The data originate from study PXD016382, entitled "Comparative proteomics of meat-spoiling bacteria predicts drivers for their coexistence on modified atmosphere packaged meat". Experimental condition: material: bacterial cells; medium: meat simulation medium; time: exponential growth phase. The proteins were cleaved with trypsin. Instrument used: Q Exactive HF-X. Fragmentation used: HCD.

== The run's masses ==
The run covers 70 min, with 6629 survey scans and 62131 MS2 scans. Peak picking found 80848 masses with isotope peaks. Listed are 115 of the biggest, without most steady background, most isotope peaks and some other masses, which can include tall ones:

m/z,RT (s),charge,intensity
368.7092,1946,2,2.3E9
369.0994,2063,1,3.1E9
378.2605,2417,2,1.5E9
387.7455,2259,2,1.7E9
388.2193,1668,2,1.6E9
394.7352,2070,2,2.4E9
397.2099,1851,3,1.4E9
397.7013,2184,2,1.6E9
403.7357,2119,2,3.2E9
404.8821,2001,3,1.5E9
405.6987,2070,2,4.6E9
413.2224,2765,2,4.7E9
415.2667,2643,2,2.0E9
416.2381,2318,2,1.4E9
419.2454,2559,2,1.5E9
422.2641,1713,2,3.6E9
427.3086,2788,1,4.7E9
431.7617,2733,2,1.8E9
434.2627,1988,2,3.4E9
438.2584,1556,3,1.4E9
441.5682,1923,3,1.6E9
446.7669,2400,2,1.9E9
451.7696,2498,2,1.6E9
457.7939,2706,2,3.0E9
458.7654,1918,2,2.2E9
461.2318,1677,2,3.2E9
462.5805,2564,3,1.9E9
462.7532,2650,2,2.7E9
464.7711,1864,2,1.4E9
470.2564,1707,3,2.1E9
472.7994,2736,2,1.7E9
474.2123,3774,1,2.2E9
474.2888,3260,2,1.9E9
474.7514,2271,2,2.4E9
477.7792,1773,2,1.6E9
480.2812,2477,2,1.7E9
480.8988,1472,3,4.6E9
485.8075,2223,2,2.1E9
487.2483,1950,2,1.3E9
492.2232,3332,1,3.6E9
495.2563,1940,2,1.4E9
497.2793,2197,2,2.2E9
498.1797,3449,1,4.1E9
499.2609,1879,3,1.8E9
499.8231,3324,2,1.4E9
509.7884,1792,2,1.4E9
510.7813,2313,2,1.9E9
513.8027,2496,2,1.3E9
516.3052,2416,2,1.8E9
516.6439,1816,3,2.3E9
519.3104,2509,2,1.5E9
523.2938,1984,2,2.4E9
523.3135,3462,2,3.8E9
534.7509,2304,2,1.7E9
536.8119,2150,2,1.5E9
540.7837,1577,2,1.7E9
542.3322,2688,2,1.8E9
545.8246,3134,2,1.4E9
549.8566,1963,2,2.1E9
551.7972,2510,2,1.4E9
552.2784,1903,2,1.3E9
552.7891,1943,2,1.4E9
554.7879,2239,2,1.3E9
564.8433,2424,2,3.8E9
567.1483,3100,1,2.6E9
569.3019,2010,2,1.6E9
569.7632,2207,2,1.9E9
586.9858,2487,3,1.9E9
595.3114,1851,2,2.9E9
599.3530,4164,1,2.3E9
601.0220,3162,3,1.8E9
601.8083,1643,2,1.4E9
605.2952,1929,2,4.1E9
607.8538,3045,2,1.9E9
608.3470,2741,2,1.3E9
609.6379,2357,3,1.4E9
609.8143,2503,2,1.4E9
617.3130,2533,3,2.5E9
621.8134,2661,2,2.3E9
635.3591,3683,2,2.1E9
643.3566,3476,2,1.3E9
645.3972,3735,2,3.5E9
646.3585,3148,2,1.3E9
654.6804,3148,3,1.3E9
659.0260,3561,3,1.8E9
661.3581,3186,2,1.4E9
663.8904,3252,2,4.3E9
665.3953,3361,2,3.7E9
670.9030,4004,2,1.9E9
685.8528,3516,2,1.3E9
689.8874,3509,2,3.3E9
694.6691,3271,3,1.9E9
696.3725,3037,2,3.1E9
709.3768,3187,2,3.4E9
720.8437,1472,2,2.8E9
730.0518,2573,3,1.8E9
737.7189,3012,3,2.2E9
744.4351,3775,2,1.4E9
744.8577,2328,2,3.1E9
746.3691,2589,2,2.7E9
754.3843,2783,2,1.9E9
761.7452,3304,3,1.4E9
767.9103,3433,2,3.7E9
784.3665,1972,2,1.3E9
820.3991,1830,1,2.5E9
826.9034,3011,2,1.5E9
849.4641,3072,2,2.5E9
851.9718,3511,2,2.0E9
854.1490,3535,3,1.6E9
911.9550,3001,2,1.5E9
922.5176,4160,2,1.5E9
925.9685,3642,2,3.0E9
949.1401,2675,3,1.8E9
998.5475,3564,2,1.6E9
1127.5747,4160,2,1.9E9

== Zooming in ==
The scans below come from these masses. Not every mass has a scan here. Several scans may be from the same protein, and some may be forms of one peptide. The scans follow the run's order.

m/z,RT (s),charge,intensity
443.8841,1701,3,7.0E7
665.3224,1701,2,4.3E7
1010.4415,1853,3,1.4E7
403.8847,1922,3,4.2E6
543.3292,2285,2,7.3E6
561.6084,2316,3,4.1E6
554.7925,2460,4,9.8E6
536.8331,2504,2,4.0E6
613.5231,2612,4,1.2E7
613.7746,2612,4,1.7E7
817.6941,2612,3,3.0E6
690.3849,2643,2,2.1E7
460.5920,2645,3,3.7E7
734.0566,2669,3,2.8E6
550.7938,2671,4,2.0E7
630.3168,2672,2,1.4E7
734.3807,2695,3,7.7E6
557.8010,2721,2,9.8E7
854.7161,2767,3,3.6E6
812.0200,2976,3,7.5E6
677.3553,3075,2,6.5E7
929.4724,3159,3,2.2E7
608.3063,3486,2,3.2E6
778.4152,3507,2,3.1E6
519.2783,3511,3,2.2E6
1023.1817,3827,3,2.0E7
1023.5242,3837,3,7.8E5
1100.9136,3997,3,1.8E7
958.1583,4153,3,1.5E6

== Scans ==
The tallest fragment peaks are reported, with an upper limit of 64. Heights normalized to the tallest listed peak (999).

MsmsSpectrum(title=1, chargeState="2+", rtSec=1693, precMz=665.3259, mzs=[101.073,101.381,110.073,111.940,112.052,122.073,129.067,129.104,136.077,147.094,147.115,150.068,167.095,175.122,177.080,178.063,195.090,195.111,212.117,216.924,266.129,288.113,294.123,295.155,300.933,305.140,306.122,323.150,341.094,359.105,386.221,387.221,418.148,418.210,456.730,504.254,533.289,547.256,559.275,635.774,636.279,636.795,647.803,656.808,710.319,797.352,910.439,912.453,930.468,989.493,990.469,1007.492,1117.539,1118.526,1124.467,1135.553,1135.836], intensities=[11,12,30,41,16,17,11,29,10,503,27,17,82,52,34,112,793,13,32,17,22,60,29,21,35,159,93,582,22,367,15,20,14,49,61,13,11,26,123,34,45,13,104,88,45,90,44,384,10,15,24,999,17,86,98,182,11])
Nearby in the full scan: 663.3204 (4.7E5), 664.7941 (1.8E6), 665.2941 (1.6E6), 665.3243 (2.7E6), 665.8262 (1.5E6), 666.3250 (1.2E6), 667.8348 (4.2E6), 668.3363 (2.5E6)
Candidate: GHQPLSYENER (prob. 90%)
Source protein: asparagine synthase (glutamine-hydrolyzing) (asnB, A0AAW9JPU1)
Identified fragments: Q immonium (101.073), H immonium (110.073), Y immonium (136.077), a2 (167.095), y1 (175.122), b2-H2O (177.080), b2 (195.090), HQ internal (266.129), a3 (295.155), b3-H2O (305.140), b3-NH3 (306.122), b3 (323.150), y3 (418.210), y8++ (504.254), b5 (533.289), y4 (547.256), y9-H2O++ (559.275), p-NH3++ (656.808), y5 (710.319), y6 (797.352), y7 (910.439), y8-NH3 (990.469), y8 (1007.492), y9-H2O (1117.539), y9-NH3 (1118.526), y9 (1135.553)

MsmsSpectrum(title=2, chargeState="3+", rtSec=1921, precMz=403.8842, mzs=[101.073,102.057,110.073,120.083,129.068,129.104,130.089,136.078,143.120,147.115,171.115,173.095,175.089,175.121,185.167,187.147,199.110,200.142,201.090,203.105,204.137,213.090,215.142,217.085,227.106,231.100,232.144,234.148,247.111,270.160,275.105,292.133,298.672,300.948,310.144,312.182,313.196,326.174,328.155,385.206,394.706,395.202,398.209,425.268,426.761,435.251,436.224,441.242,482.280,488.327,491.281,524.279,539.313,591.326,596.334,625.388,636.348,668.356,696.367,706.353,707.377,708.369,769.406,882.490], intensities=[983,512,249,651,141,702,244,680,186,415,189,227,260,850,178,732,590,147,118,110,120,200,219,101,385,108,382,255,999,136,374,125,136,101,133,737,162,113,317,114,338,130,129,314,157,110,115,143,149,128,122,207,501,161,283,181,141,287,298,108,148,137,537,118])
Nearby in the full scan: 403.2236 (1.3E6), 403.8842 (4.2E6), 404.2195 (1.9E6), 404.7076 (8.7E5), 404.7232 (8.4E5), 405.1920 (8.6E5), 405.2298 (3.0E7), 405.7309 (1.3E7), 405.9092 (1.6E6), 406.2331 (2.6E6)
Candidate: PETLTENIHR (prob. 99%)
Source protein: asparagine synthase (glutamine-hydrolyzing) (asnB, A0AAW9JPU1)
Identified fragments: E immonium (102.057), H immonium (110.073), y1 (175.121), a2 (199.110), b2 (227.106), y4++ (270.160), b3-H2O (310.144), y2 (312.182), b3 (328.155), y6++ (385.206), p-NH3+++ (398.209), y3 (425.268), b4 (441.242), b5-H2O (524.279), y4 (539.313), y5 (668.356), y6 (769.406), y7 (882.490)

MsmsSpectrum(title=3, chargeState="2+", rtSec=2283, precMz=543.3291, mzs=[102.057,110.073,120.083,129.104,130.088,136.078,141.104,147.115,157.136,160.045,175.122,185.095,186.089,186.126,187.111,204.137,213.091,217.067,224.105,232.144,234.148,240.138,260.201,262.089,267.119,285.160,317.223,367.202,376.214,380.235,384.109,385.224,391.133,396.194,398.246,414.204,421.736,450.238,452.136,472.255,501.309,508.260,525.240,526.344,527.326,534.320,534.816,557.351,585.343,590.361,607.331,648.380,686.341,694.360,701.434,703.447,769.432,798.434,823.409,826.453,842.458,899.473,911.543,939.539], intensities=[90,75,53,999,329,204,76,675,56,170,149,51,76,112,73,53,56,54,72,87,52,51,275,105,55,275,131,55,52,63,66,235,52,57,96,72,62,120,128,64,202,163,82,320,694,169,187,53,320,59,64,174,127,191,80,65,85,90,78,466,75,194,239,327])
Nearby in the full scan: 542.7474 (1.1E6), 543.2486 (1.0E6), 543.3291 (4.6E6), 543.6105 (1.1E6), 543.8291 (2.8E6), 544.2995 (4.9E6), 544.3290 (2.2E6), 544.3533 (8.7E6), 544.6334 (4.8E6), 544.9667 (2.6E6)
Candidate: RIDSLPSGLK (prob. 99%)
Source protein: asparagine synthase (glutamine-hydrolyzing) (asnB, A0AAW9JPU1)
Identified fragments: y1-H2O (129.104), y1-NH3 (130.088), y1 (147.115), y2 (260.201), y3 (317.223), b7-H2O++ (376.214), b3 (385.224), b4 (472.255), y5 (501.309), p-H2O++ (534.320), p-NH3++ (534.816), a5 (557.351), b5 (585.343), y7 (701.434), b7 (769.432), b8 (826.453), a9 (911.543), b9 (939.539)
Probable second peptide in the scan: M(+15.99)NESVFEGR [z=2] - y1 (175.122), y2 (232.144), b2 (262.089), b3 (391.133), y4 (508.260), y5 (607.331), y6 (694.360), y7 (823.409)

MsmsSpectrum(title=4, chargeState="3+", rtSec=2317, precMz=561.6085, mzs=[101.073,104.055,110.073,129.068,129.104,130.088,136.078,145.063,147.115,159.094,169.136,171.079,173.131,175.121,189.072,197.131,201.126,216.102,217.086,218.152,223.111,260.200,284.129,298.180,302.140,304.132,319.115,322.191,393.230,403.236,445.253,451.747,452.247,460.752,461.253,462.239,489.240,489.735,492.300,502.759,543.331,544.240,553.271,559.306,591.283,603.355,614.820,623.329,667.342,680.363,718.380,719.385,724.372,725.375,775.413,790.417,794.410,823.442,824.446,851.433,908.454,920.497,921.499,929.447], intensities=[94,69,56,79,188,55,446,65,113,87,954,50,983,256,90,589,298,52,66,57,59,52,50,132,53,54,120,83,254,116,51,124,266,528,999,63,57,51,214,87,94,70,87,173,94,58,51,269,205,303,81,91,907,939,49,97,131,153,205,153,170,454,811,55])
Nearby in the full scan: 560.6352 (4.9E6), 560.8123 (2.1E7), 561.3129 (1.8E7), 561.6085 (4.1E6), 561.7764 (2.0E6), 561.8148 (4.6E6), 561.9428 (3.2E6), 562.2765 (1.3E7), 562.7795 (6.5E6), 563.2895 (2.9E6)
Candidate: EGYSEIDVAKETADR (prob. 90%)
Source protein: asparagine synthase (glutamine-hydrolyzing) (asnB, A0AAW9JPU1)
Identified fragments: Y immonium (136.078), y1 (175.121), y4-NH3++ (223.111), y8++ (445.253), y4 (462.239), y9++ (502.759), y10++ (559.306), y5 (591.283), y11-H2O++ (614.820), y12++ (667.342), y6 (719.385), y7 (790.417)
Probable second peptide in the scan: AGSGGNGMVAFR [z=2] - b2 (129.068), b3 (216.102), y2 (322.191), y3 (393.230), y4 (492.300), y6 (680.363), y7 (794.410), y8 (851.433), y9 (908.454)

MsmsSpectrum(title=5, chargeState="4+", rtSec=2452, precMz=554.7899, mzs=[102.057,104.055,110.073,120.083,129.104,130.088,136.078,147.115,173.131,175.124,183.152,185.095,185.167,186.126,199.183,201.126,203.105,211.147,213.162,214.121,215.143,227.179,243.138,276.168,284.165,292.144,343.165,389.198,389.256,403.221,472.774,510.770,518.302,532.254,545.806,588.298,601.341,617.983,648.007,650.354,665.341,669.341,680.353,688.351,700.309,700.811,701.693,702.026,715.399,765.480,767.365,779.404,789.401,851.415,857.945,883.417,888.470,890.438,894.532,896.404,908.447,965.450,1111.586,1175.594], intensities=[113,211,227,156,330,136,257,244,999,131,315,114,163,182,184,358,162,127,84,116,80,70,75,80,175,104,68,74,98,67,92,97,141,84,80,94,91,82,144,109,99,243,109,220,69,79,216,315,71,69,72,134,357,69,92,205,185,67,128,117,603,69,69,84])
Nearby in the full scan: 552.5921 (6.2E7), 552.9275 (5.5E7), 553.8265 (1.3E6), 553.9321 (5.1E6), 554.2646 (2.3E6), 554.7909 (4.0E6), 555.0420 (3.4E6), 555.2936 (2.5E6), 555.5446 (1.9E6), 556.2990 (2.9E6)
Candidate: LPPGHYFTKPLNGEM(+15.99)EITR (prob. 90%)
Source protein: asparagine synthase (glutamine-hydrolyzing) (asnB, A0AAW9JPU1)
Identified fragments: E immonium (102.057), M immonium (104.055), H immonium (110.073), F immonium (120.083), Y immonium (136.078), y1 (175.124), a2 (183.152), y3-H2O++ (186.126), b2 (211.147), y2 (276.168), PGH internal (292.144), PPGH internal (389.198), y3 (389.256), y4 (518.302), y10++ (588.298), y5-CH4SO (601.341), y15+++ (617.983), y17+++ (669.341), y18+++ (701.693), y18+++ isotope (702.026), y14++ (857.945), y8 (965.450), y10-CH4SO (1111.586), y10 (1175.594)

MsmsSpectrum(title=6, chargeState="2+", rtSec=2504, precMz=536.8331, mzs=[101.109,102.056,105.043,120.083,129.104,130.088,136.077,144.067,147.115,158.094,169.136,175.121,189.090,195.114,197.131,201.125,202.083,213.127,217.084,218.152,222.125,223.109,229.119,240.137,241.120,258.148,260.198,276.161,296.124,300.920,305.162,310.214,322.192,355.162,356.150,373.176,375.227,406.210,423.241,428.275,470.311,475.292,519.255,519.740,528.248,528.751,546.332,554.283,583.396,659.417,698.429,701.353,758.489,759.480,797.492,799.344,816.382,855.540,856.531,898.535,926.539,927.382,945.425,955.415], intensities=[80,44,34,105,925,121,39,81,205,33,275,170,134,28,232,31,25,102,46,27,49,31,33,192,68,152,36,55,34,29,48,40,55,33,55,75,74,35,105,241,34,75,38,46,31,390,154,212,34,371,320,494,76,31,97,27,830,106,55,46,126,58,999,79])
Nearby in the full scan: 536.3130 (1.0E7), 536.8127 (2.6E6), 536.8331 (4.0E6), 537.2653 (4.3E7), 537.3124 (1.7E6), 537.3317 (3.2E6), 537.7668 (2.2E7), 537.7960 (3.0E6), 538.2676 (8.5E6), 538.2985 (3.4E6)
Candidate: RLSIIDVEK (prob. 90%)
Source protein: asparagine synthase (glutamine-hydrolyzing) (asnB, A0AAW9JPU1)
Identified fragments: K immonium (101.109), E immonium (102.056), y1-H2O (129.104), y1-NH3 (130.088), y1 (147.115), y2-H2O (258.148), y2 (276.161), y3 (375.227), b4 (470.311), b5 (583.396), b6 (698.429), b7 (797.492), y8-H2O (898.535), b8 (926.539)
Probable second peptide in the scan: KEDFMTFR [z=2] - y1 (175.121), y2 (322.192), b3 (373.176), y3 (423.241), y4 (554.283), y5 (701.353), y6 (816.382), y7 (945.425)

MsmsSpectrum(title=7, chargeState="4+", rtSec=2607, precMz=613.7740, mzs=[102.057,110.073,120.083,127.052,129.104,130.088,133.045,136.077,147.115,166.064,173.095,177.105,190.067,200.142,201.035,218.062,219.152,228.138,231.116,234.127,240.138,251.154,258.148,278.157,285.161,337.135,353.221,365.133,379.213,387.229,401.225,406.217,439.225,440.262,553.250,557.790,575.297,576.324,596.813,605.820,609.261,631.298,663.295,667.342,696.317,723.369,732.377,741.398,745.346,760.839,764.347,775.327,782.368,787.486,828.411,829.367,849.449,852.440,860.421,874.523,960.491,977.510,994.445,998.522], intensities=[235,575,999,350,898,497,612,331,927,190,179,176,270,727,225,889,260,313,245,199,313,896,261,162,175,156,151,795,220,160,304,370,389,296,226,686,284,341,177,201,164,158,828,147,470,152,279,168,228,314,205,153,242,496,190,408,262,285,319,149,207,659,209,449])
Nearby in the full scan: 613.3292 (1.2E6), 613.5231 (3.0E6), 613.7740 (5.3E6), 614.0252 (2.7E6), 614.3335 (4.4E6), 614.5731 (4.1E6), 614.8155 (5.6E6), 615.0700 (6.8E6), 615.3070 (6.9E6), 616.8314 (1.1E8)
Candidate: C(+57.02)GFVGC(+57.02)IHGSDLNDHDLDYEK via the M+1 peak (prob. 99%)
Source protein: asparagine synthase (glutamine-hydrolyzing) (asnB, A0AAW9JPU1)
Identified fragments: E immonium (102.057), H immonium (110.073), F immonium (120.083), y1-H2O (129.104), y1-NH3 (130.088), a1 (133.045), Y immonium (136.077), y1 (147.115), a2 (190.067), LN-CO internal (200.142), b2 (218.062), LN internal (228.138), IH internal (251.154), y2-H2O (258.148), a3 (337.135), b3 (365.133), y3 (439.225), y14+++ (553.250), p-NH3++++ (609.261), y10++ (631.298), y17+++ (663.295), y5 (667.342), y18+++ (696.317), y19+++ (745.346), y13++ (760.839), y20+++ (764.347), y6 (782.368), y14++ (829.367), y17++ (994.445)

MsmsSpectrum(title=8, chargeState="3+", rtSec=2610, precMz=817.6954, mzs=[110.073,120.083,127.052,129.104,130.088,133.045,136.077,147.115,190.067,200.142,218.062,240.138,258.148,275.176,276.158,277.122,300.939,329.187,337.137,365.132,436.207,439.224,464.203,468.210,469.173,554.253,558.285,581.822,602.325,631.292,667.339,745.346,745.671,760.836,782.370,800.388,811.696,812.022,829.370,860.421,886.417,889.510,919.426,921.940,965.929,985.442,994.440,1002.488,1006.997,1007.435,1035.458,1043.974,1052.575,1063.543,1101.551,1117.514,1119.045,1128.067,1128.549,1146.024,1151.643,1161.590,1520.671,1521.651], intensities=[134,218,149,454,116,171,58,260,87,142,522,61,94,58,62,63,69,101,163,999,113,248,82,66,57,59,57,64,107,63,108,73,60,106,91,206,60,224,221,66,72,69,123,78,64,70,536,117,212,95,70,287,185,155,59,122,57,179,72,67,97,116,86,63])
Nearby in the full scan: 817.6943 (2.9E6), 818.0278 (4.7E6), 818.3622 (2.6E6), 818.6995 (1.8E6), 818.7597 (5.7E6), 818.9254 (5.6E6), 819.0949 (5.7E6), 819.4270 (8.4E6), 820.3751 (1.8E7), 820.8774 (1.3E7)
Candidate: C(+57.02)GFVGC(+57.02)IHGSDLNDHDLDYEK (prob. 99%)
Source protein: asparagine synthase (glutamine-hydrolyzing) (asnB, A0AAW9JPU1)
Identified fragments: H immonium (110.073), F immonium (120.083), y1-H2O (129.104), y1-NH3 (130.088), a1 (133.045), Y immonium (136.077), y1 (147.115), a2 (190.067), b2 (218.062), y2-H2O (258.148), y2 (276.158), a3 (337.137), b3 (365.132), a4 (436.207), y3 (439.224), b4 (464.203), GC(+57.02)IH internal (468.210), y4 (554.253), y10++ (631.292), y5 (667.339), y19+++ (745.346), y13++ (760.836), y6 (782.370), p-H2O+++ (811.696), p-NH3+++ (812.022), y14++ (829.370), y7 (919.426), y16++ (965.929), y17-H2O++ (985.442), y17++ (994.440), y18-NH3++ (1035.458), y18++ (1043.974), y19++ (1117.514), y20++ (1146.024), y13 (1520.671)

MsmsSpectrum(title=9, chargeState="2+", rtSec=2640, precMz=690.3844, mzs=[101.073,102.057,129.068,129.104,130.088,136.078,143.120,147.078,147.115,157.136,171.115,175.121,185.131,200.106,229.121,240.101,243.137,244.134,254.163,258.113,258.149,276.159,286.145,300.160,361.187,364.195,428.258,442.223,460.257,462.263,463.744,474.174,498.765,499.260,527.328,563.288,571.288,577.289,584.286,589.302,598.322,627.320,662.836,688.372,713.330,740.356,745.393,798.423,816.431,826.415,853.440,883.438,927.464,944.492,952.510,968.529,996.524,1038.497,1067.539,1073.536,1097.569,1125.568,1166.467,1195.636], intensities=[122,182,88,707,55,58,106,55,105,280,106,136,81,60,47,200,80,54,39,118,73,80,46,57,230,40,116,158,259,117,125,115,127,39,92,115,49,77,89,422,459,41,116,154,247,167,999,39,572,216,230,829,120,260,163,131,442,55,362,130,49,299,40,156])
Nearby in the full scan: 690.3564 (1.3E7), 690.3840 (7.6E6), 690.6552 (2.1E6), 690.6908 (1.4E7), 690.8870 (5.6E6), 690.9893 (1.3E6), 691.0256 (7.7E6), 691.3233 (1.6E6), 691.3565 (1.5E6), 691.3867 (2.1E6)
Candidate: AIKDVLYDSVEK (prob. 99%)
Source protein: asparagine synthase (glutamine-hydrolyzing) (asnB, A0AAW9JPU1)
Identified fragments: E immonium (102.057), y1-H2O (129.104), y1-NH3 (130.088), Y immonium (136.078), y1 (147.115), a2 (157.136), b2 (185.131), y2-H2O (258.149), y2 (276.159), b4 (428.258), y4 (462.263), b5 (527.328), y5 (577.289), y10++ (598.322), y6 (740.356), y7 (853.440), y8 (952.510), y9 (1067.539), y10 (1195.636)
Probable second peptide in the scan: RPNTDELGLEQAGVEVGER [z=3] - y1 (175.121), b2 (254.163), y3 (361.187), y4 (460.257), b5 (584.286), y5 (589.302), y6 (688.372), b6 (713.330), y7 (745.393), y8 (816.431), b7 (826.415), b8 (883.438), y9 (944.492), b9 (996.524), y10 (1073.536), b10 (1125.568)

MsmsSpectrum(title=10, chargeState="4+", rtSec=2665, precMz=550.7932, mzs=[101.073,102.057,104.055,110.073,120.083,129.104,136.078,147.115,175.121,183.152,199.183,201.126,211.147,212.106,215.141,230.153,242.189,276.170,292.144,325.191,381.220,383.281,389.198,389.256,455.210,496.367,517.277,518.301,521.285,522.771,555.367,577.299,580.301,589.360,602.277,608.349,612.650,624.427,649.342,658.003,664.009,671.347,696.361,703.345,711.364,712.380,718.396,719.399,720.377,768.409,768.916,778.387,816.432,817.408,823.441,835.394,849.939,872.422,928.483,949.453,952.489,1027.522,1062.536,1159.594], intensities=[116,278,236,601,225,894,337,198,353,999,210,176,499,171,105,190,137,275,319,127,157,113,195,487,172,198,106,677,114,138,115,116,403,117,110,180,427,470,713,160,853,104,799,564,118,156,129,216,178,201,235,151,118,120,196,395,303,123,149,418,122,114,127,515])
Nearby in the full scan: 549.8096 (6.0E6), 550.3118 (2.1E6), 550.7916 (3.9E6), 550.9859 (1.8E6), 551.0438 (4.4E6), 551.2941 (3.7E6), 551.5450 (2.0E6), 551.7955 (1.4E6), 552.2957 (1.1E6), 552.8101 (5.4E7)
Compared with scan 5, this peptide measures about 15.99 Da lighter. Recurring here: scan 5's b2, y1, y2, y3 and y4. Moved by the same mass, divided by the ion's charge: that scan's y8 to 949.453, y10 to 1159.594, y10++ to 580.301, y14++ to 849.939, y15+++ to 612.650.
Candidate: LPPGHYFTKPLNGEMEITR (prob. 99%)
Source protein: asparagine synthase (glutamine-hydrolyzing) (asnB, A0AAW9JPU1)
Identified fragments: E immonium (102.057), M immonium (104.055), H immonium (110.073), F immonium (120.083), Y immonium (136.078), y1 (175.121), a2 (183.152), b2 (211.147), IT internal (215.141), TK internal (230.153), y2 (276.170), PGH internal (292.144), PLN internal (325.191), PPGH internal (389.198), y3 (389.256), PGHY internal (455.210), y4 (518.301), b9++ (521.285), y9-H2O++ (522.771), y10++ (580.301), PGHYF internal (602.277), y15+++ (612.650), y5 (649.342), y17+++ (664.009), y18+++ (696.361), y13++ (768.409), y13++ isotope (768.916), y6 (778.387), y14++ (849.939), y8 (949.453), y9 (1062.536), y10 (1159.594)

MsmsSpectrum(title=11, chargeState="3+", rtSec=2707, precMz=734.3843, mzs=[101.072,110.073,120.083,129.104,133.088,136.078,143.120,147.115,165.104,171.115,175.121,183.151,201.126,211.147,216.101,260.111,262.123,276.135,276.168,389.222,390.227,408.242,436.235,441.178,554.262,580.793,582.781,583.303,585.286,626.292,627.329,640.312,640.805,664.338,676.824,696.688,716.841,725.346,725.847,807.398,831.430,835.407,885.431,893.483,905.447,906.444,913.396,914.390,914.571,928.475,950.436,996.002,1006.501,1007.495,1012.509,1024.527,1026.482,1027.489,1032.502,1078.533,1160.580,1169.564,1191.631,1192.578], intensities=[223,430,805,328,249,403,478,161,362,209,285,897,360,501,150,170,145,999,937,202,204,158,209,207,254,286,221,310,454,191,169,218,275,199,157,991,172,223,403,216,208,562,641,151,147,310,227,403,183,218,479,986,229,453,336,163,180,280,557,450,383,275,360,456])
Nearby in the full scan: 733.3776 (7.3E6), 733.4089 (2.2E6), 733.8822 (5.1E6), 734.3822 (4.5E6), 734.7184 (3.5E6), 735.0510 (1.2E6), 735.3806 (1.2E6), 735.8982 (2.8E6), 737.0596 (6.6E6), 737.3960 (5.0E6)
Relative to scan 10, this peptide measures about 0.99 Da heavier. Shared peaks include that scan's b2, y1 and y2. Moved by the same mass, divided by the ion's charge: scan 10's y8 to 950.436, y10 to 1160.580, y10++ to 580.793, y17+++ to 664.338, y18+++ to 696.688.
Candidate: LPPGHYFTKPLN(+0.98)GEMEITR (prob. 85%)
Source protein: asparagine synthase (glutamine-hydrolyzing) (asnB, A0AAW9JPU1)
Identified fragments: H immonium (110.073), F immonium (120.083), Y immonium (136.078), y1 (175.121), a2 (183.151), b2 (211.147), y2 (276.168), y10++ (580.793), y17+++ (664.338), y18+++ (696.688), y7 (835.407), y8 (950.436), y17++ (996.002), y10 (1160.580)

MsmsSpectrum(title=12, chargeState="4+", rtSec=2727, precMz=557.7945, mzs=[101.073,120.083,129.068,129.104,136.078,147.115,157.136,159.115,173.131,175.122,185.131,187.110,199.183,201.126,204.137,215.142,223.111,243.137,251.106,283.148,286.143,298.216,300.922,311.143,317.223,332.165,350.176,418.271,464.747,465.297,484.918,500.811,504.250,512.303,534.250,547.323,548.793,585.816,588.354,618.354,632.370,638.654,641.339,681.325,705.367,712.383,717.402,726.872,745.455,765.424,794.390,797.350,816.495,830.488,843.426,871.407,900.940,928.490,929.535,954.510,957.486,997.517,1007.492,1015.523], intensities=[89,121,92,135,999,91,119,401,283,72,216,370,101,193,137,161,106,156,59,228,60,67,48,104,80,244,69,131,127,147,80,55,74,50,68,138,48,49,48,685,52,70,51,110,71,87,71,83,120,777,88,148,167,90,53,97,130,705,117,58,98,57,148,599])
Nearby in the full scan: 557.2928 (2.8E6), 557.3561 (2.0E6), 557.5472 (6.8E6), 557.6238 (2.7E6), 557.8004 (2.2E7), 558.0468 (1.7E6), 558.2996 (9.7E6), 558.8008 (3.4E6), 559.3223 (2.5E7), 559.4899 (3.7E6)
Candidate: LSIIDVEKGHQPLSYENER via the M+1 peak (prob. 85%)
Source protein: asparagine synthase (glutamine-hydrolyzing) (asnB, A0AAW9JPU1)
Identified fragments: Q immonium (101.073), Y immonium (136.078), a2 (173.131), y1 (175.122), b2 (201.126), y8++ (504.250), y16+++ (638.654), y18+++ (705.367), y6 (797.350), y14++ (843.426), y15++ (900.940), y16++ (957.486), y8 (1007.492)

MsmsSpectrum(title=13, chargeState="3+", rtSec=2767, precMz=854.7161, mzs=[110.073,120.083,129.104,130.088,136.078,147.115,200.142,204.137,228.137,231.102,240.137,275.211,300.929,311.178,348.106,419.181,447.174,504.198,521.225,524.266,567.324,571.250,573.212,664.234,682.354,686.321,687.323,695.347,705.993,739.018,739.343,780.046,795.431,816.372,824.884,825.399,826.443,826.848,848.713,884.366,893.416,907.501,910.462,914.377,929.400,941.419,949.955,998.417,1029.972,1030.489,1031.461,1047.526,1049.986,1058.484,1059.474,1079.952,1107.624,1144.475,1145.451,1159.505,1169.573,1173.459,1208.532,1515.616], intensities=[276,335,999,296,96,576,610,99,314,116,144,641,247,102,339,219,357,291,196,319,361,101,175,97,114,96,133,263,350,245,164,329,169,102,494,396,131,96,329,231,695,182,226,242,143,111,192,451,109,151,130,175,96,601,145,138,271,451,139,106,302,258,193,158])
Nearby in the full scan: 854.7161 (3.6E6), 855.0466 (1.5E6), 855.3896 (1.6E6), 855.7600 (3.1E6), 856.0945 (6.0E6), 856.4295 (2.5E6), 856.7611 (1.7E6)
Candidate: C(+39.99)GFVGC(+57.02)IHGSDLNDHDLDYEKK (prob. 70%)
Source protein: asparagine synthase (glutamine-hydrolyzing) (asnB, A0AAW9JPU1), if the peptide is right
Identified fragments: H immonium (110.073), F immonium (120.083), y1-H2O (129.104), y1-NH3 (130.088), Y immonium (136.078), y1 (147.115), LN-CO internal (200.142), LN internal (228.137), y2 (275.211), b3 (348.106), a4 (419.181), b4 (447.174), b5 (504.198), y8++ (524.266), y4 (567.324), b6 (664.234), y5 (682.354), y11++ (695.347), y19+++ (739.018), y6 (795.431), y14-NH3++ (816.372), y14++ (824.884), b15++ (826.848), p-H2O+++ (848.713), b16++ (884.366), y15++ (893.416), y7 (910.462), b8 (914.377), y16++ (949.955), b18++ (998.417), y17++ (1029.972), y8-NH3 (1030.489), y8 (1047.526), y18-NH3++ (1049.986), y18++ (1058.484), b19++ (1079.952), b20++ (1144.475), b11 (1173.459), b21++ (1208.532), b14 (1515.616)

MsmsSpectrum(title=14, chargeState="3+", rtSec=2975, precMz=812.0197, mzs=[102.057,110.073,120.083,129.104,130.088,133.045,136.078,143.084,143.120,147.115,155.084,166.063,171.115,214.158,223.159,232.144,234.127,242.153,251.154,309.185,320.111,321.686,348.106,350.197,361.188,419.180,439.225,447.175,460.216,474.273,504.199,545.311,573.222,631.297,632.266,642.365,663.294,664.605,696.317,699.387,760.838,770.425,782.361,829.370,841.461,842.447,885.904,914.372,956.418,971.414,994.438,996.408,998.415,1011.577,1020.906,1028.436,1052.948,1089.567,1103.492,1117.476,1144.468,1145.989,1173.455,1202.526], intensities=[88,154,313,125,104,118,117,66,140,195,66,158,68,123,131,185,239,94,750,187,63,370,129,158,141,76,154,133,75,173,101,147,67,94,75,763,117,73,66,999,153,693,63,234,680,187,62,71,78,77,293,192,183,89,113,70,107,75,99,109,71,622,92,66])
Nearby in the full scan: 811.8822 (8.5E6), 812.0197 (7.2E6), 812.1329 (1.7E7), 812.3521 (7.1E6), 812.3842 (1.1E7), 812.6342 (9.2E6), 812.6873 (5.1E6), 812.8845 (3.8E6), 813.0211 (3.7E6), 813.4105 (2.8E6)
Relative to scan 8, the neutral mass is about 17.03 Da lighter. Shared peaks include scan 8's y1, y3, y6, y10++, y13++, y14++ and y17++. Moved by the same mass: that scan's b3 to 348.106, b4 to 447.175.
Candidate: C(+39.99)GFVGC(+57.02)IHGSDLNDHDLDYEK (prob. 70%)
Source protein: asparagine synthase (glutamine-hydrolyzing) (asnB, A0AAW9JPU1), if the peptide is right
Identified fragments: E immonium (102.057), H immonium (110.073), F immonium (120.083), y1-H2O (129.104), y1-NH3 (130.088), C(cam) immonium (133.045), Y immonium (136.078), y1 (147.115), a3 (320.111), b3 (348.106), a4 (419.180), y3 (439.225), b4 (447.175), y7++ (460.216), b5 (504.199), y10++ (631.297), y18+++ (696.317), y13++ (760.838), y6 (782.361), y14++ (829.370), y15++ (885.904), b8 (914.372), y17++ (994.438), b18++ (998.415), b20++ (1144.468), b11 (1173.455)

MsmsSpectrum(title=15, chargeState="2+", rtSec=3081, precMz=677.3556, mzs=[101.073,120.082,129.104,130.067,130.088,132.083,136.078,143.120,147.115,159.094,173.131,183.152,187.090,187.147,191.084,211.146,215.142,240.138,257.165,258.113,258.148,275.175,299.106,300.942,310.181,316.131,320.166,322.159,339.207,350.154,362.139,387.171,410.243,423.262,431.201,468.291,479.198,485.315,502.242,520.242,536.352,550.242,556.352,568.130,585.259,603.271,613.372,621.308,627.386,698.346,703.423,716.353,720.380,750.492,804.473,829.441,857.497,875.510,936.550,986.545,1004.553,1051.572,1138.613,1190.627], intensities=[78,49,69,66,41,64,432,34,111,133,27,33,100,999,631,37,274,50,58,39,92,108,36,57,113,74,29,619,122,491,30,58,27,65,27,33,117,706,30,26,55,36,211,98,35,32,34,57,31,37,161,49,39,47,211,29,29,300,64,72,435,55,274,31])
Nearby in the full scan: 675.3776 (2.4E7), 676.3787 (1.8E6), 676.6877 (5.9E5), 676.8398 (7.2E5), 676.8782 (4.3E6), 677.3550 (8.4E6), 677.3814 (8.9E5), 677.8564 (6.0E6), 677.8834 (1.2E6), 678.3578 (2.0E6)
Candidate: YWEATFAPIQK (prob. 99%)
Source protein: asparagine synthase (glutamine-hydrolyzing) (asnB, A0AAW9JPU1)
Identified fragments: Q immonium (101.073), F immonium (120.082), y1-H2O (129.104), y1-NH3 (130.088), Y immonium (136.078), y1 (147.115), W immonium (159.094), PI-CO internal (183.152), PI internal (211.146), y2-H2O (257.165), y2-NH3 (258.148), y2 (275.175), WE internal (316.131), ATF internal (320.166), a2 (322.159), PIQ internal (339.207), b2 (350.154), WEA internal (387.171), APIQ internal (410.243), y4-NH3 (468.291), b3 (479.198), y4 (485.315), b4 (550.242), y5 (556.352), y6 (703.423), y7 (804.473), y8-H2O (857.497), y8 (875.510), y9-H2O (986.545), y9 (1004.553), y10 (1190.627)
Probable second peptide in the scan: TLSDGETLLIYK [z=2] - b2 (215.142), y2 (310.181), y4 (536.352), b6 (603.271), y8 (936.550), y10 (1138.613)

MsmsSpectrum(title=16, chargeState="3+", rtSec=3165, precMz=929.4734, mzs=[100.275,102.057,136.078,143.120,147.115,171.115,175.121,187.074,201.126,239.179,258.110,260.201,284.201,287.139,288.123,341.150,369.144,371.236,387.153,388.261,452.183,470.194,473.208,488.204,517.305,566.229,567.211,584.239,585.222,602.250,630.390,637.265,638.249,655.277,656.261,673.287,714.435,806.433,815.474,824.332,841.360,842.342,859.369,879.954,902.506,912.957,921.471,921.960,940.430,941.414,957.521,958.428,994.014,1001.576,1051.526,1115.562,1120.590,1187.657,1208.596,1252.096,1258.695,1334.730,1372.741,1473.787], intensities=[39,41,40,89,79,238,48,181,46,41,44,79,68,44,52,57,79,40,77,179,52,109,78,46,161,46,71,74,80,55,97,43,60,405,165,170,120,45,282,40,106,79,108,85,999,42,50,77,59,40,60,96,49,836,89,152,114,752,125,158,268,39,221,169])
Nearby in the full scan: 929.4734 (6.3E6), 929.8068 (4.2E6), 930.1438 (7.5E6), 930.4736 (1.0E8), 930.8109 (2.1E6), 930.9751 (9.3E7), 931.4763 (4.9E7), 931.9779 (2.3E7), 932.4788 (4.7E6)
Candidate: VALSGEGADEVFGGYTIYNEPNSLKR (prob. 90%)
Source protein: asparagine synthase (glutamine-hydrolyzing) (asnB, A0AAW9JPU1)
Identified fragments: E immonium (102.057), Y immonium (136.078), a2 (143.120), b2 (171.115), y1 (175.121), b3 (284.201), b4 (371.236), y6 (714.435), y15++ (879.954), y8 (957.521), y17++ (994.014), y18++ (1051.526), y20++ (1115.562), y9 (1120.590), y22++ (1208.596), y11 (1334.730)
Probable second peptide in the scan: EAGETNAWVSGQIEGALK [z=2] - y1 (147.115), b3 (258.110), y2 (260.201), b4 (387.153), y4 (388.261), b5 (488.204), y5 (517.305), b6 (602.250), y6 (630.390), b7 (673.287), y8 (815.474), b8 (859.369), y9 (902.506), y10 (1001.576), y11 (1187.657), y12 (1258.695), y13 (1372.741), y14 (1473.787)

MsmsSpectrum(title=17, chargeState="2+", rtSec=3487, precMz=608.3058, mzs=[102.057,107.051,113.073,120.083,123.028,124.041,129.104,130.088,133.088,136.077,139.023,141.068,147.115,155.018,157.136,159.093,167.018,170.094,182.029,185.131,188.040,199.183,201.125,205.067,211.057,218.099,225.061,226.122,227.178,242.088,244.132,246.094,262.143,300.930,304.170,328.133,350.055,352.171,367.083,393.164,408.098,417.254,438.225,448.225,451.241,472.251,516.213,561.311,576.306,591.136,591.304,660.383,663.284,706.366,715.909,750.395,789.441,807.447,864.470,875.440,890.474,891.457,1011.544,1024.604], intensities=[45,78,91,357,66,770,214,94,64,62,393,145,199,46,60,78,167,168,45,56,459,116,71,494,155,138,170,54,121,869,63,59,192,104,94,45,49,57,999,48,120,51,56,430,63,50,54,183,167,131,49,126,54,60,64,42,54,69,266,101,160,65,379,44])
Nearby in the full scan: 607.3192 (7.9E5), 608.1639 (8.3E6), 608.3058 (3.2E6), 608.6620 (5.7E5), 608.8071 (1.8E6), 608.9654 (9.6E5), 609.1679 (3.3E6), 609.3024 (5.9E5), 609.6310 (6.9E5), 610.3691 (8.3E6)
Candidate: GM(+15.99)FGFVIWDK (prob. 99%)
Source protein: asparagine synthase (glutamine-hydrolyzing) (asnB, A0AAW9JPU1)
Identified fragments: F immonium (120.083), y1-H2O (129.104), y1-NH3 (130.088), b2-CH4SO (141.068), y1 (147.115), W immonium (159.093), b2 (205.067), y2-H2O (244.132), y2 (262.143), GFV internal (304.170), FGF internal (352.171), GFVI internal (417.254), y3 (448.225), FGFV internal (451.241), y4 (561.311), p-CH4SO++ (576.306), b6-CH4SO (591.304), y5 (660.383), y6-H2O (789.441), y6 (807.447), y7 (864.470), b8-CH4SO (890.474), y8 (1011.544)

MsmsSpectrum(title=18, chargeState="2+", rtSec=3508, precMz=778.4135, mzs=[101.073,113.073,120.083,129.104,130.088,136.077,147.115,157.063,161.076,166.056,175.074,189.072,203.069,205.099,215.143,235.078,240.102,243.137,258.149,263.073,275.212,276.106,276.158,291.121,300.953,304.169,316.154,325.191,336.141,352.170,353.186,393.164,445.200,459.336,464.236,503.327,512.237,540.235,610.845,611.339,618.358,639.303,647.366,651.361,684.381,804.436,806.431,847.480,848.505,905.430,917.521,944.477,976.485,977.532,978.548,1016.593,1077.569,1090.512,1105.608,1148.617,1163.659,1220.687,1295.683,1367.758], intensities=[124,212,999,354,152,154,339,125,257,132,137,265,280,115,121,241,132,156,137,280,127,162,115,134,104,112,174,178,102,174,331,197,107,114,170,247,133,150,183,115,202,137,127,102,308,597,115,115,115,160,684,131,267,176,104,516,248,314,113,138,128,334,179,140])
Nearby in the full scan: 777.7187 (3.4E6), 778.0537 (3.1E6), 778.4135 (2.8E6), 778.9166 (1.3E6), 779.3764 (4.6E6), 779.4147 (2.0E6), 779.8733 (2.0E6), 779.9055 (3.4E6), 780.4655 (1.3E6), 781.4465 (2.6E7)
Candidate: GMFGFVIWDKVEK (prob. 99%)
Source protein: asparagine synthase (glutamine-hydrolyzing) (asnB, A0AAW9JPU1)
Identified fragments: F immonium (120.083), y1-H2O (129.104), y1-NH3 (130.088), y1 (147.115), a2 (161.076), b2 (189.072), FG internal (205.099), y2-H2O (258.149), y2 (276.158), GFV internal (304.169), b3 (336.141), FGF internal (352.170), b4 (393.164), y4 (503.327), a5 (512.237), b5 (540.235), y10++ (610.845), y5 (618.358), b6 (639.303), y11++ (684.381), y6 (804.436), y7 (917.521), y8 (1016.593), y9 (1163.659), y10 (1220.687), y11 (1367.758)
Probable second peptide in the scan: SDLEM(+15.99)QYETLQEELM(+15.99)ALKK [z=3] - b2 (203.069), y2 (275.212), b3 (316.154), b4 (445.200), y4 (459.336), y7 (848.505), y9 (1105.608)

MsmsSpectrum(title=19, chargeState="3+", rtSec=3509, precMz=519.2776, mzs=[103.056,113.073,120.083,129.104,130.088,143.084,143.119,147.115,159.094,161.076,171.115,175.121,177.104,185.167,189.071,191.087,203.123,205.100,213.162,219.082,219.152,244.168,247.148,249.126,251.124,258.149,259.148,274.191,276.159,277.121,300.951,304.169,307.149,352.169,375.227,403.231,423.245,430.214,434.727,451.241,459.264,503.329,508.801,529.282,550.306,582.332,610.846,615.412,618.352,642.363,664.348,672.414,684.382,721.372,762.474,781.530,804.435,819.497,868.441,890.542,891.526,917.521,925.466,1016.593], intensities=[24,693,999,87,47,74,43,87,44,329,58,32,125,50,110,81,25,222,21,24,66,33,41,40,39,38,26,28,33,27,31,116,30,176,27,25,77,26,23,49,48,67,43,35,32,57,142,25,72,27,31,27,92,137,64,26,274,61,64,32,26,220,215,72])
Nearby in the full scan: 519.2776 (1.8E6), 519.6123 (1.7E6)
The same neutral mass as scan 18, in a different charge state and at about the same time. Recurring here: scan 18's y2, y4, y5, y6, y7, y8, y10++ and y11++.
Candidate: GMFGFVIWDKVEK (prob. 99%)
Source protein: asparagine synthase (glutamine-hydrolyzing) (asnB, A0AAW9JPU1)
Identified fragments: F immonium (120.083), y1-H2O (129.104), y1-NH3 (130.088), y1 (147.115), W immonium (159.094), a2 (161.076), FG-CO internal (177.104), VI-CO internal (185.167), b2 (189.071), FG internal (205.100), VI internal (213.162), FV-CO internal (219.152), FV internal (247.148), y2-H2O (258.149), y2 (276.159), GFV internal (304.169), FGF internal (352.169), y3 (375.227), WDK internal (430.214), FGFV internal (451.241), y7++ (459.264), y4 (503.329), y8++ (508.801), WDKV internal (529.282), y9++ (582.332), y10++ (610.846), y5 (618.352), y11++ (684.382), y6 (804.435), y7 (917.521), y8 (1016.593)

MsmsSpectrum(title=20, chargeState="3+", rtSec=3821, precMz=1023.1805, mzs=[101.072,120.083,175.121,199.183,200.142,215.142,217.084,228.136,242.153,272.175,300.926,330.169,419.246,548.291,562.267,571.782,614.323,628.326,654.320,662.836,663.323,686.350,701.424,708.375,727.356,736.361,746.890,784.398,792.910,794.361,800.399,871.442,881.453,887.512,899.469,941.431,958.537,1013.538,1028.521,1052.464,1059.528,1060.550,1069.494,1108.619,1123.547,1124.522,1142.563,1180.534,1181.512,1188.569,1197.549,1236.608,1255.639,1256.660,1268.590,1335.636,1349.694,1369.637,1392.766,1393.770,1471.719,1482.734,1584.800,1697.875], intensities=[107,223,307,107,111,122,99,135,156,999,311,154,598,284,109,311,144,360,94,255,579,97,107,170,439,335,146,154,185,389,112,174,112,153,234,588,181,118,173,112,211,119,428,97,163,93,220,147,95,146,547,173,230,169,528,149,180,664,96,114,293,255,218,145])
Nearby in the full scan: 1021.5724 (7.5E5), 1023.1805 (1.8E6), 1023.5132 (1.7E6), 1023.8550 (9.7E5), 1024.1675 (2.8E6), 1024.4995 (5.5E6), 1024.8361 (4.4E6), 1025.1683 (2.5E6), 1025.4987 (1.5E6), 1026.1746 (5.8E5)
Candidate: ETADRLNVENISEIITAQQFMDEFPR via the M+1 peak (prob. 90%)
Source protein: asparagine synthase (glutamine-hydrolyzing) (asnB, A0AAW9JPU1)
Identified fragments: Q immonium (101.072), F immonium (120.083), y1 (175.121), LN-CO internal (200.142), IT internal (215.142), SE internal (217.084), LN internal (228.136), y2 (272.175), ISE internal (330.169), y3 (419.246), y4 (548.291), b10++ (571.782), b11++ (628.326), b12-H2O++ (662.836), b12-NH3++ (663.323), b6 (686.350), b13-H2O++ (727.356), b13++ (736.361), b14-NH3++ (784.398), b14++ (792.910), y6 (794.361), b7 (800.399), b8-H2O (881.453), b8 (899.469), y7 (941.431), b9 (1028.521), y8-NH3 (1052.464), y8 (1069.494), b10 (1142.563), y9-NH3 (1180.534), y9 (1197.549), b11 (1255.639), y10 (1268.590), y11 (1369.637), b13 (1471.719), y12 (1482.734), b14 (1584.800), b15 (1697.875)

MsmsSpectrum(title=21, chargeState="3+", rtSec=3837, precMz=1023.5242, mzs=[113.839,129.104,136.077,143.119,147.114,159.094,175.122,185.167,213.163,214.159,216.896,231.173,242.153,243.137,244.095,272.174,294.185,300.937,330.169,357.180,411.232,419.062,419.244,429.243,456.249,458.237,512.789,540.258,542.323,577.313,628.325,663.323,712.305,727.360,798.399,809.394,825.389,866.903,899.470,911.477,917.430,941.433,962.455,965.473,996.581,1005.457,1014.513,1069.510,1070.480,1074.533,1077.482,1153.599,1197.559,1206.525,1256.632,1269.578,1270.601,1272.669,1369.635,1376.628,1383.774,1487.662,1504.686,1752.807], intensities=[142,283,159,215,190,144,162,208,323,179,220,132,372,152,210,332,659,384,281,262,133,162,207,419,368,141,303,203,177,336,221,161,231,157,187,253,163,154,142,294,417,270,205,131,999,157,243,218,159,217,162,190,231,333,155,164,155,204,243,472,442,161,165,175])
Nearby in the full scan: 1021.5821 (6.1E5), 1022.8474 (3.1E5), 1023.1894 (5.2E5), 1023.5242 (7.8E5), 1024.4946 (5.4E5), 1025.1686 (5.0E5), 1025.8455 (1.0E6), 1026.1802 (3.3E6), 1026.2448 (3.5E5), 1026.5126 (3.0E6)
Candidate: ETADRLNVENISEIITAQQFMDEFPR via the M+2 peak (prob. 80%)
Source protein: asparagine synthase (glutamine-hydrolyzing) (asnB, A0AAW9JPU1), if the peptide is right
Identified fragments: y1 (175.122), y2 (272.174), y3 (419.244), b11++ (628.325), b12-NH3++ (663.323), b13-H2O++ (727.360), y13++ (798.399), b8 (899.470), y7 (941.433), y8 (1069.510), y9 (1197.559), y11 (1369.635)

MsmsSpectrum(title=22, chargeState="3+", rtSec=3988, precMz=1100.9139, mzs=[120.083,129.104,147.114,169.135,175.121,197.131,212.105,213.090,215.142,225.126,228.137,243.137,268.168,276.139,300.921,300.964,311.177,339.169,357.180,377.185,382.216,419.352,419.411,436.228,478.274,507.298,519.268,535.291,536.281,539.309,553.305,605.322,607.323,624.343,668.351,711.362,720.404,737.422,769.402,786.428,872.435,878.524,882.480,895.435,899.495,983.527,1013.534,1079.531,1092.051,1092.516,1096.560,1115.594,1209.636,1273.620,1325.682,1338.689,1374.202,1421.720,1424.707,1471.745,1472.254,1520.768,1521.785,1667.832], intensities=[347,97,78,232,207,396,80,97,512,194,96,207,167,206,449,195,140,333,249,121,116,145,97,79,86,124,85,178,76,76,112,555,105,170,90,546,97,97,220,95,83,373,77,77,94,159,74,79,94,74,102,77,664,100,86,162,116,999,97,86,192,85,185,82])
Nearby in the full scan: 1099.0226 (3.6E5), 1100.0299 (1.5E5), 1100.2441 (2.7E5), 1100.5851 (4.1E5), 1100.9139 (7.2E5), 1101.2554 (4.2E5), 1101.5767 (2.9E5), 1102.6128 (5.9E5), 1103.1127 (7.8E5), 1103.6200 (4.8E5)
Candidate: EINPVALQN(+0.98)YLTFQFVPDPETLTENIHR via the M+1 peak (prob. 60%); else EINPVALQNYLTFQ(+0.98)FVPDPETLTENIHR via the M+1 peak (prob. 15%); else EINPVALQ(+0.98)NYLTFQFVPDPETLTENIHR via the M+1 peak (prob. 15%)
Source protein: asparagine synthase (glutamine-hydrolyzing) (asnB, A0AAW9JPU1)
Identified fragments, assuming the first: F immonium (120.083), PV-CO internal (169.135), y1 (175.121), PV internal (197.131), NP internal (212.105), PD internal (213.090), a2 (215.142), b2-H2O (225.126), IN internal (228.137), b2 (243.137), PVA internal (268.168), FQ internal (276.139), NPV internal (311.177), b3-H2O (339.169), b3 (357.180), TFQ internal (377.185), b4-H2O (436.228), b5-H2O (535.291), b5-NH3 (536.281), y4 (539.309), b5 (553.305), y10++ (605.322), b6-NH3 (607.323), b6 (624.343), y5 (668.351), y12++ (711.362), b7-NH3 (720.404), b7 (737.422), y6 (769.402), y7 (882.480), y8 (983.527), y10 (1209.636), y21-NH3++ (1273.620), y22++ (1338.689), y23++ (1374.202), y12 (1421.720), y25++ (1472.254), y13 (1520.768), y13 isotope (1521.785), y14 (1667.832)

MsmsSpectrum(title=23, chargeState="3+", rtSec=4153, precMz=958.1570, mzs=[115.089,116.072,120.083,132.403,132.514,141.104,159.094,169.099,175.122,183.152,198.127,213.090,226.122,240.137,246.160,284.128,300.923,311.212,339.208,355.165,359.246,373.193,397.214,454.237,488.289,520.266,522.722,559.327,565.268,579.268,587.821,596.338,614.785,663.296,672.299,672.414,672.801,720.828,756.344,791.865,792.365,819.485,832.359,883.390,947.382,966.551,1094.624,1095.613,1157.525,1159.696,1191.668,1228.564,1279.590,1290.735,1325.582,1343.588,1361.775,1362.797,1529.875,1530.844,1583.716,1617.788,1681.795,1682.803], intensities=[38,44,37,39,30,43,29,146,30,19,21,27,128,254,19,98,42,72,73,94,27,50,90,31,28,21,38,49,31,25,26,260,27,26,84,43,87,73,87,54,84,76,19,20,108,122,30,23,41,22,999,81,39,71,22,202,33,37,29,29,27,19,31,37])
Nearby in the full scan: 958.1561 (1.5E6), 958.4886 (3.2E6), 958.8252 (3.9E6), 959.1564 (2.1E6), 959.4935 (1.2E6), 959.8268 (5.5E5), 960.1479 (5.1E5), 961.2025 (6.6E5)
Candidate: FVWHM(+15.99)DDPLADPAAVPQFFLAEIAR (prob. 99%)
Source protein: asparagine synthase (glutamine-hydrolyzing) (asnB, A0AAW9JPU1)
Identified fragments: F immonium (120.083), PA-CO internal (141.104), W immonium (159.094), PA internal (169.099), y1 (175.122), PQ-CO internal (198.127), DP internal (213.090), PQ internal (226.122), PAA internal (240.137), y2 (246.160), ADP internal (284.128), PAAV internal (339.208), ADPA internal (355.165), y3 (359.246), PQF internal (373.193), DPLA internal (397.214), y4 (488.289), PQFF internal (520.266), b8++ (522.722), y5 (559.327), b9++ (579.268), y10-NH3++ (587.821), y10++ (596.338), b10++ (614.785), b11-H2O++ (663.296), b11++ (672.299), y6 (672.414), b11++ isotope (672.801), b12++ (720.828), b13++ (756.344), b14++ (791.865), b14++ isotope (792.365), y7 (819.485), b6 (832.359), b7-CH4SO (883.390), b7 (947.382), y8 (966.551), y9 (1094.624), b9 (1157.525), y10 (1191.668), b10 (1228.564), b11-CH4SO (1279.590), y11 (1290.735), b11-H2O (1325.582), b11 (1343.588), y12 (1361.775), y14 (1529.875), b15-CH4SO (1617.788), b15 (1681.795), b15 isotope (1682.803)

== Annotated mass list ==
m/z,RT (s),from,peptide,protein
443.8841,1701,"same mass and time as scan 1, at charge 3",GHQPLSYENER,asnB
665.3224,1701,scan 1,GHQPLSYENER,asnB
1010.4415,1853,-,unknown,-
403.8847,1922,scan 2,PETLTENIHR,asnB
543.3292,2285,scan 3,RIDSLPSGLK,asnB
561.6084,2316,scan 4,EGYSEIDVAKETADR,asnB
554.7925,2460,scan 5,LPPGHYFTKPLNGEM(+15.99)EITR,asnB
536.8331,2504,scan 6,RLSIIDVEK,asnB
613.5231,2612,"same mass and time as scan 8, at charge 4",C(+57.02)GFVGC(+57.02)IHGSDLNDHDLDYEK,asnB
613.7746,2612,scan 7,C(+57.02)GFVGC(+57.02)IHGSDLNDHDLDYEK via the M+1 peak,asnB
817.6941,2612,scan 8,C(+57.02)GFVGC(+57.02)IHGSDLNDHDLDYEK,asnB
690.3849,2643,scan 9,AIKDVLYDSVEK,asnB
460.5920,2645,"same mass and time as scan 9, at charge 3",AIKDVLYDSVEK,asnB
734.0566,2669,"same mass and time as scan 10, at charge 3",LPPGHYFTKPLNGEMEITR,asnB
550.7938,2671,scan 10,LPPGHYFTKPLNGEMEITR,asnB
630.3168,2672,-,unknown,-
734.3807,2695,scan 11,LPPGHYFTKPLN(+0.98)GEMEITR,asnB
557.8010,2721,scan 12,LSIIDVEKGHQPLSYENER via the M+1 peak,asnB
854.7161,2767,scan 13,C(+39.99)GFVGC(+57.02)IHGSDLNDHDLDYEKK (uncertain),"asnB, if the peptide is right"
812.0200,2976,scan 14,C(+39.99)GFVGC(+57.02)IHGSDLNDHDLDYEK (uncertain),"asnB, if the peptide is right"
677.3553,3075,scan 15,YWEATFAPIQK,asnB
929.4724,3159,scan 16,VALSGEGADEVFGGYTIYNEPNSLKR,asnB
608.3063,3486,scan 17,GM(+15.99)FGFVIWDK,asnB
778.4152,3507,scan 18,GMFGFVIWDKVEK,asnB
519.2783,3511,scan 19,GMFGFVIWDKVEK,asnB
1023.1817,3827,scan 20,ETADRLNVENISEIITAQQFMDEFPR via the M+1 peak,asnB
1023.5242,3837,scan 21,ETADRLNVENISEIITAQQFMDEFPR via the M+2 peak (uncertain),"asnB, if the peptide is right"
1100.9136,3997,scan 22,EINPVALQN(+0.98)YLTFQFVPDPETLTENIHR via the M+1 peak (uncertain),asnB
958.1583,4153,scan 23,FVWHM(+15.99)DDPLADPAAVPQFFLAEIAR,asnB

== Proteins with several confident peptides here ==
- Scans 1, 2, 3, 4, 5, 6, 7, 8, 9, 10, 11, 12, 15, 16, 17, 18, 19, 20, 22 and 23: 16 peptides of asparagine synthase (glutamine-hydrolyzing) (asnB, A0AAW9JPU1). These scans cover residues 2-22, 53-72, 124-136, 176-233, 241-252, 294-354 and 359-393 of its 631 residues. Scans 13, 14 and 21 may belong here too.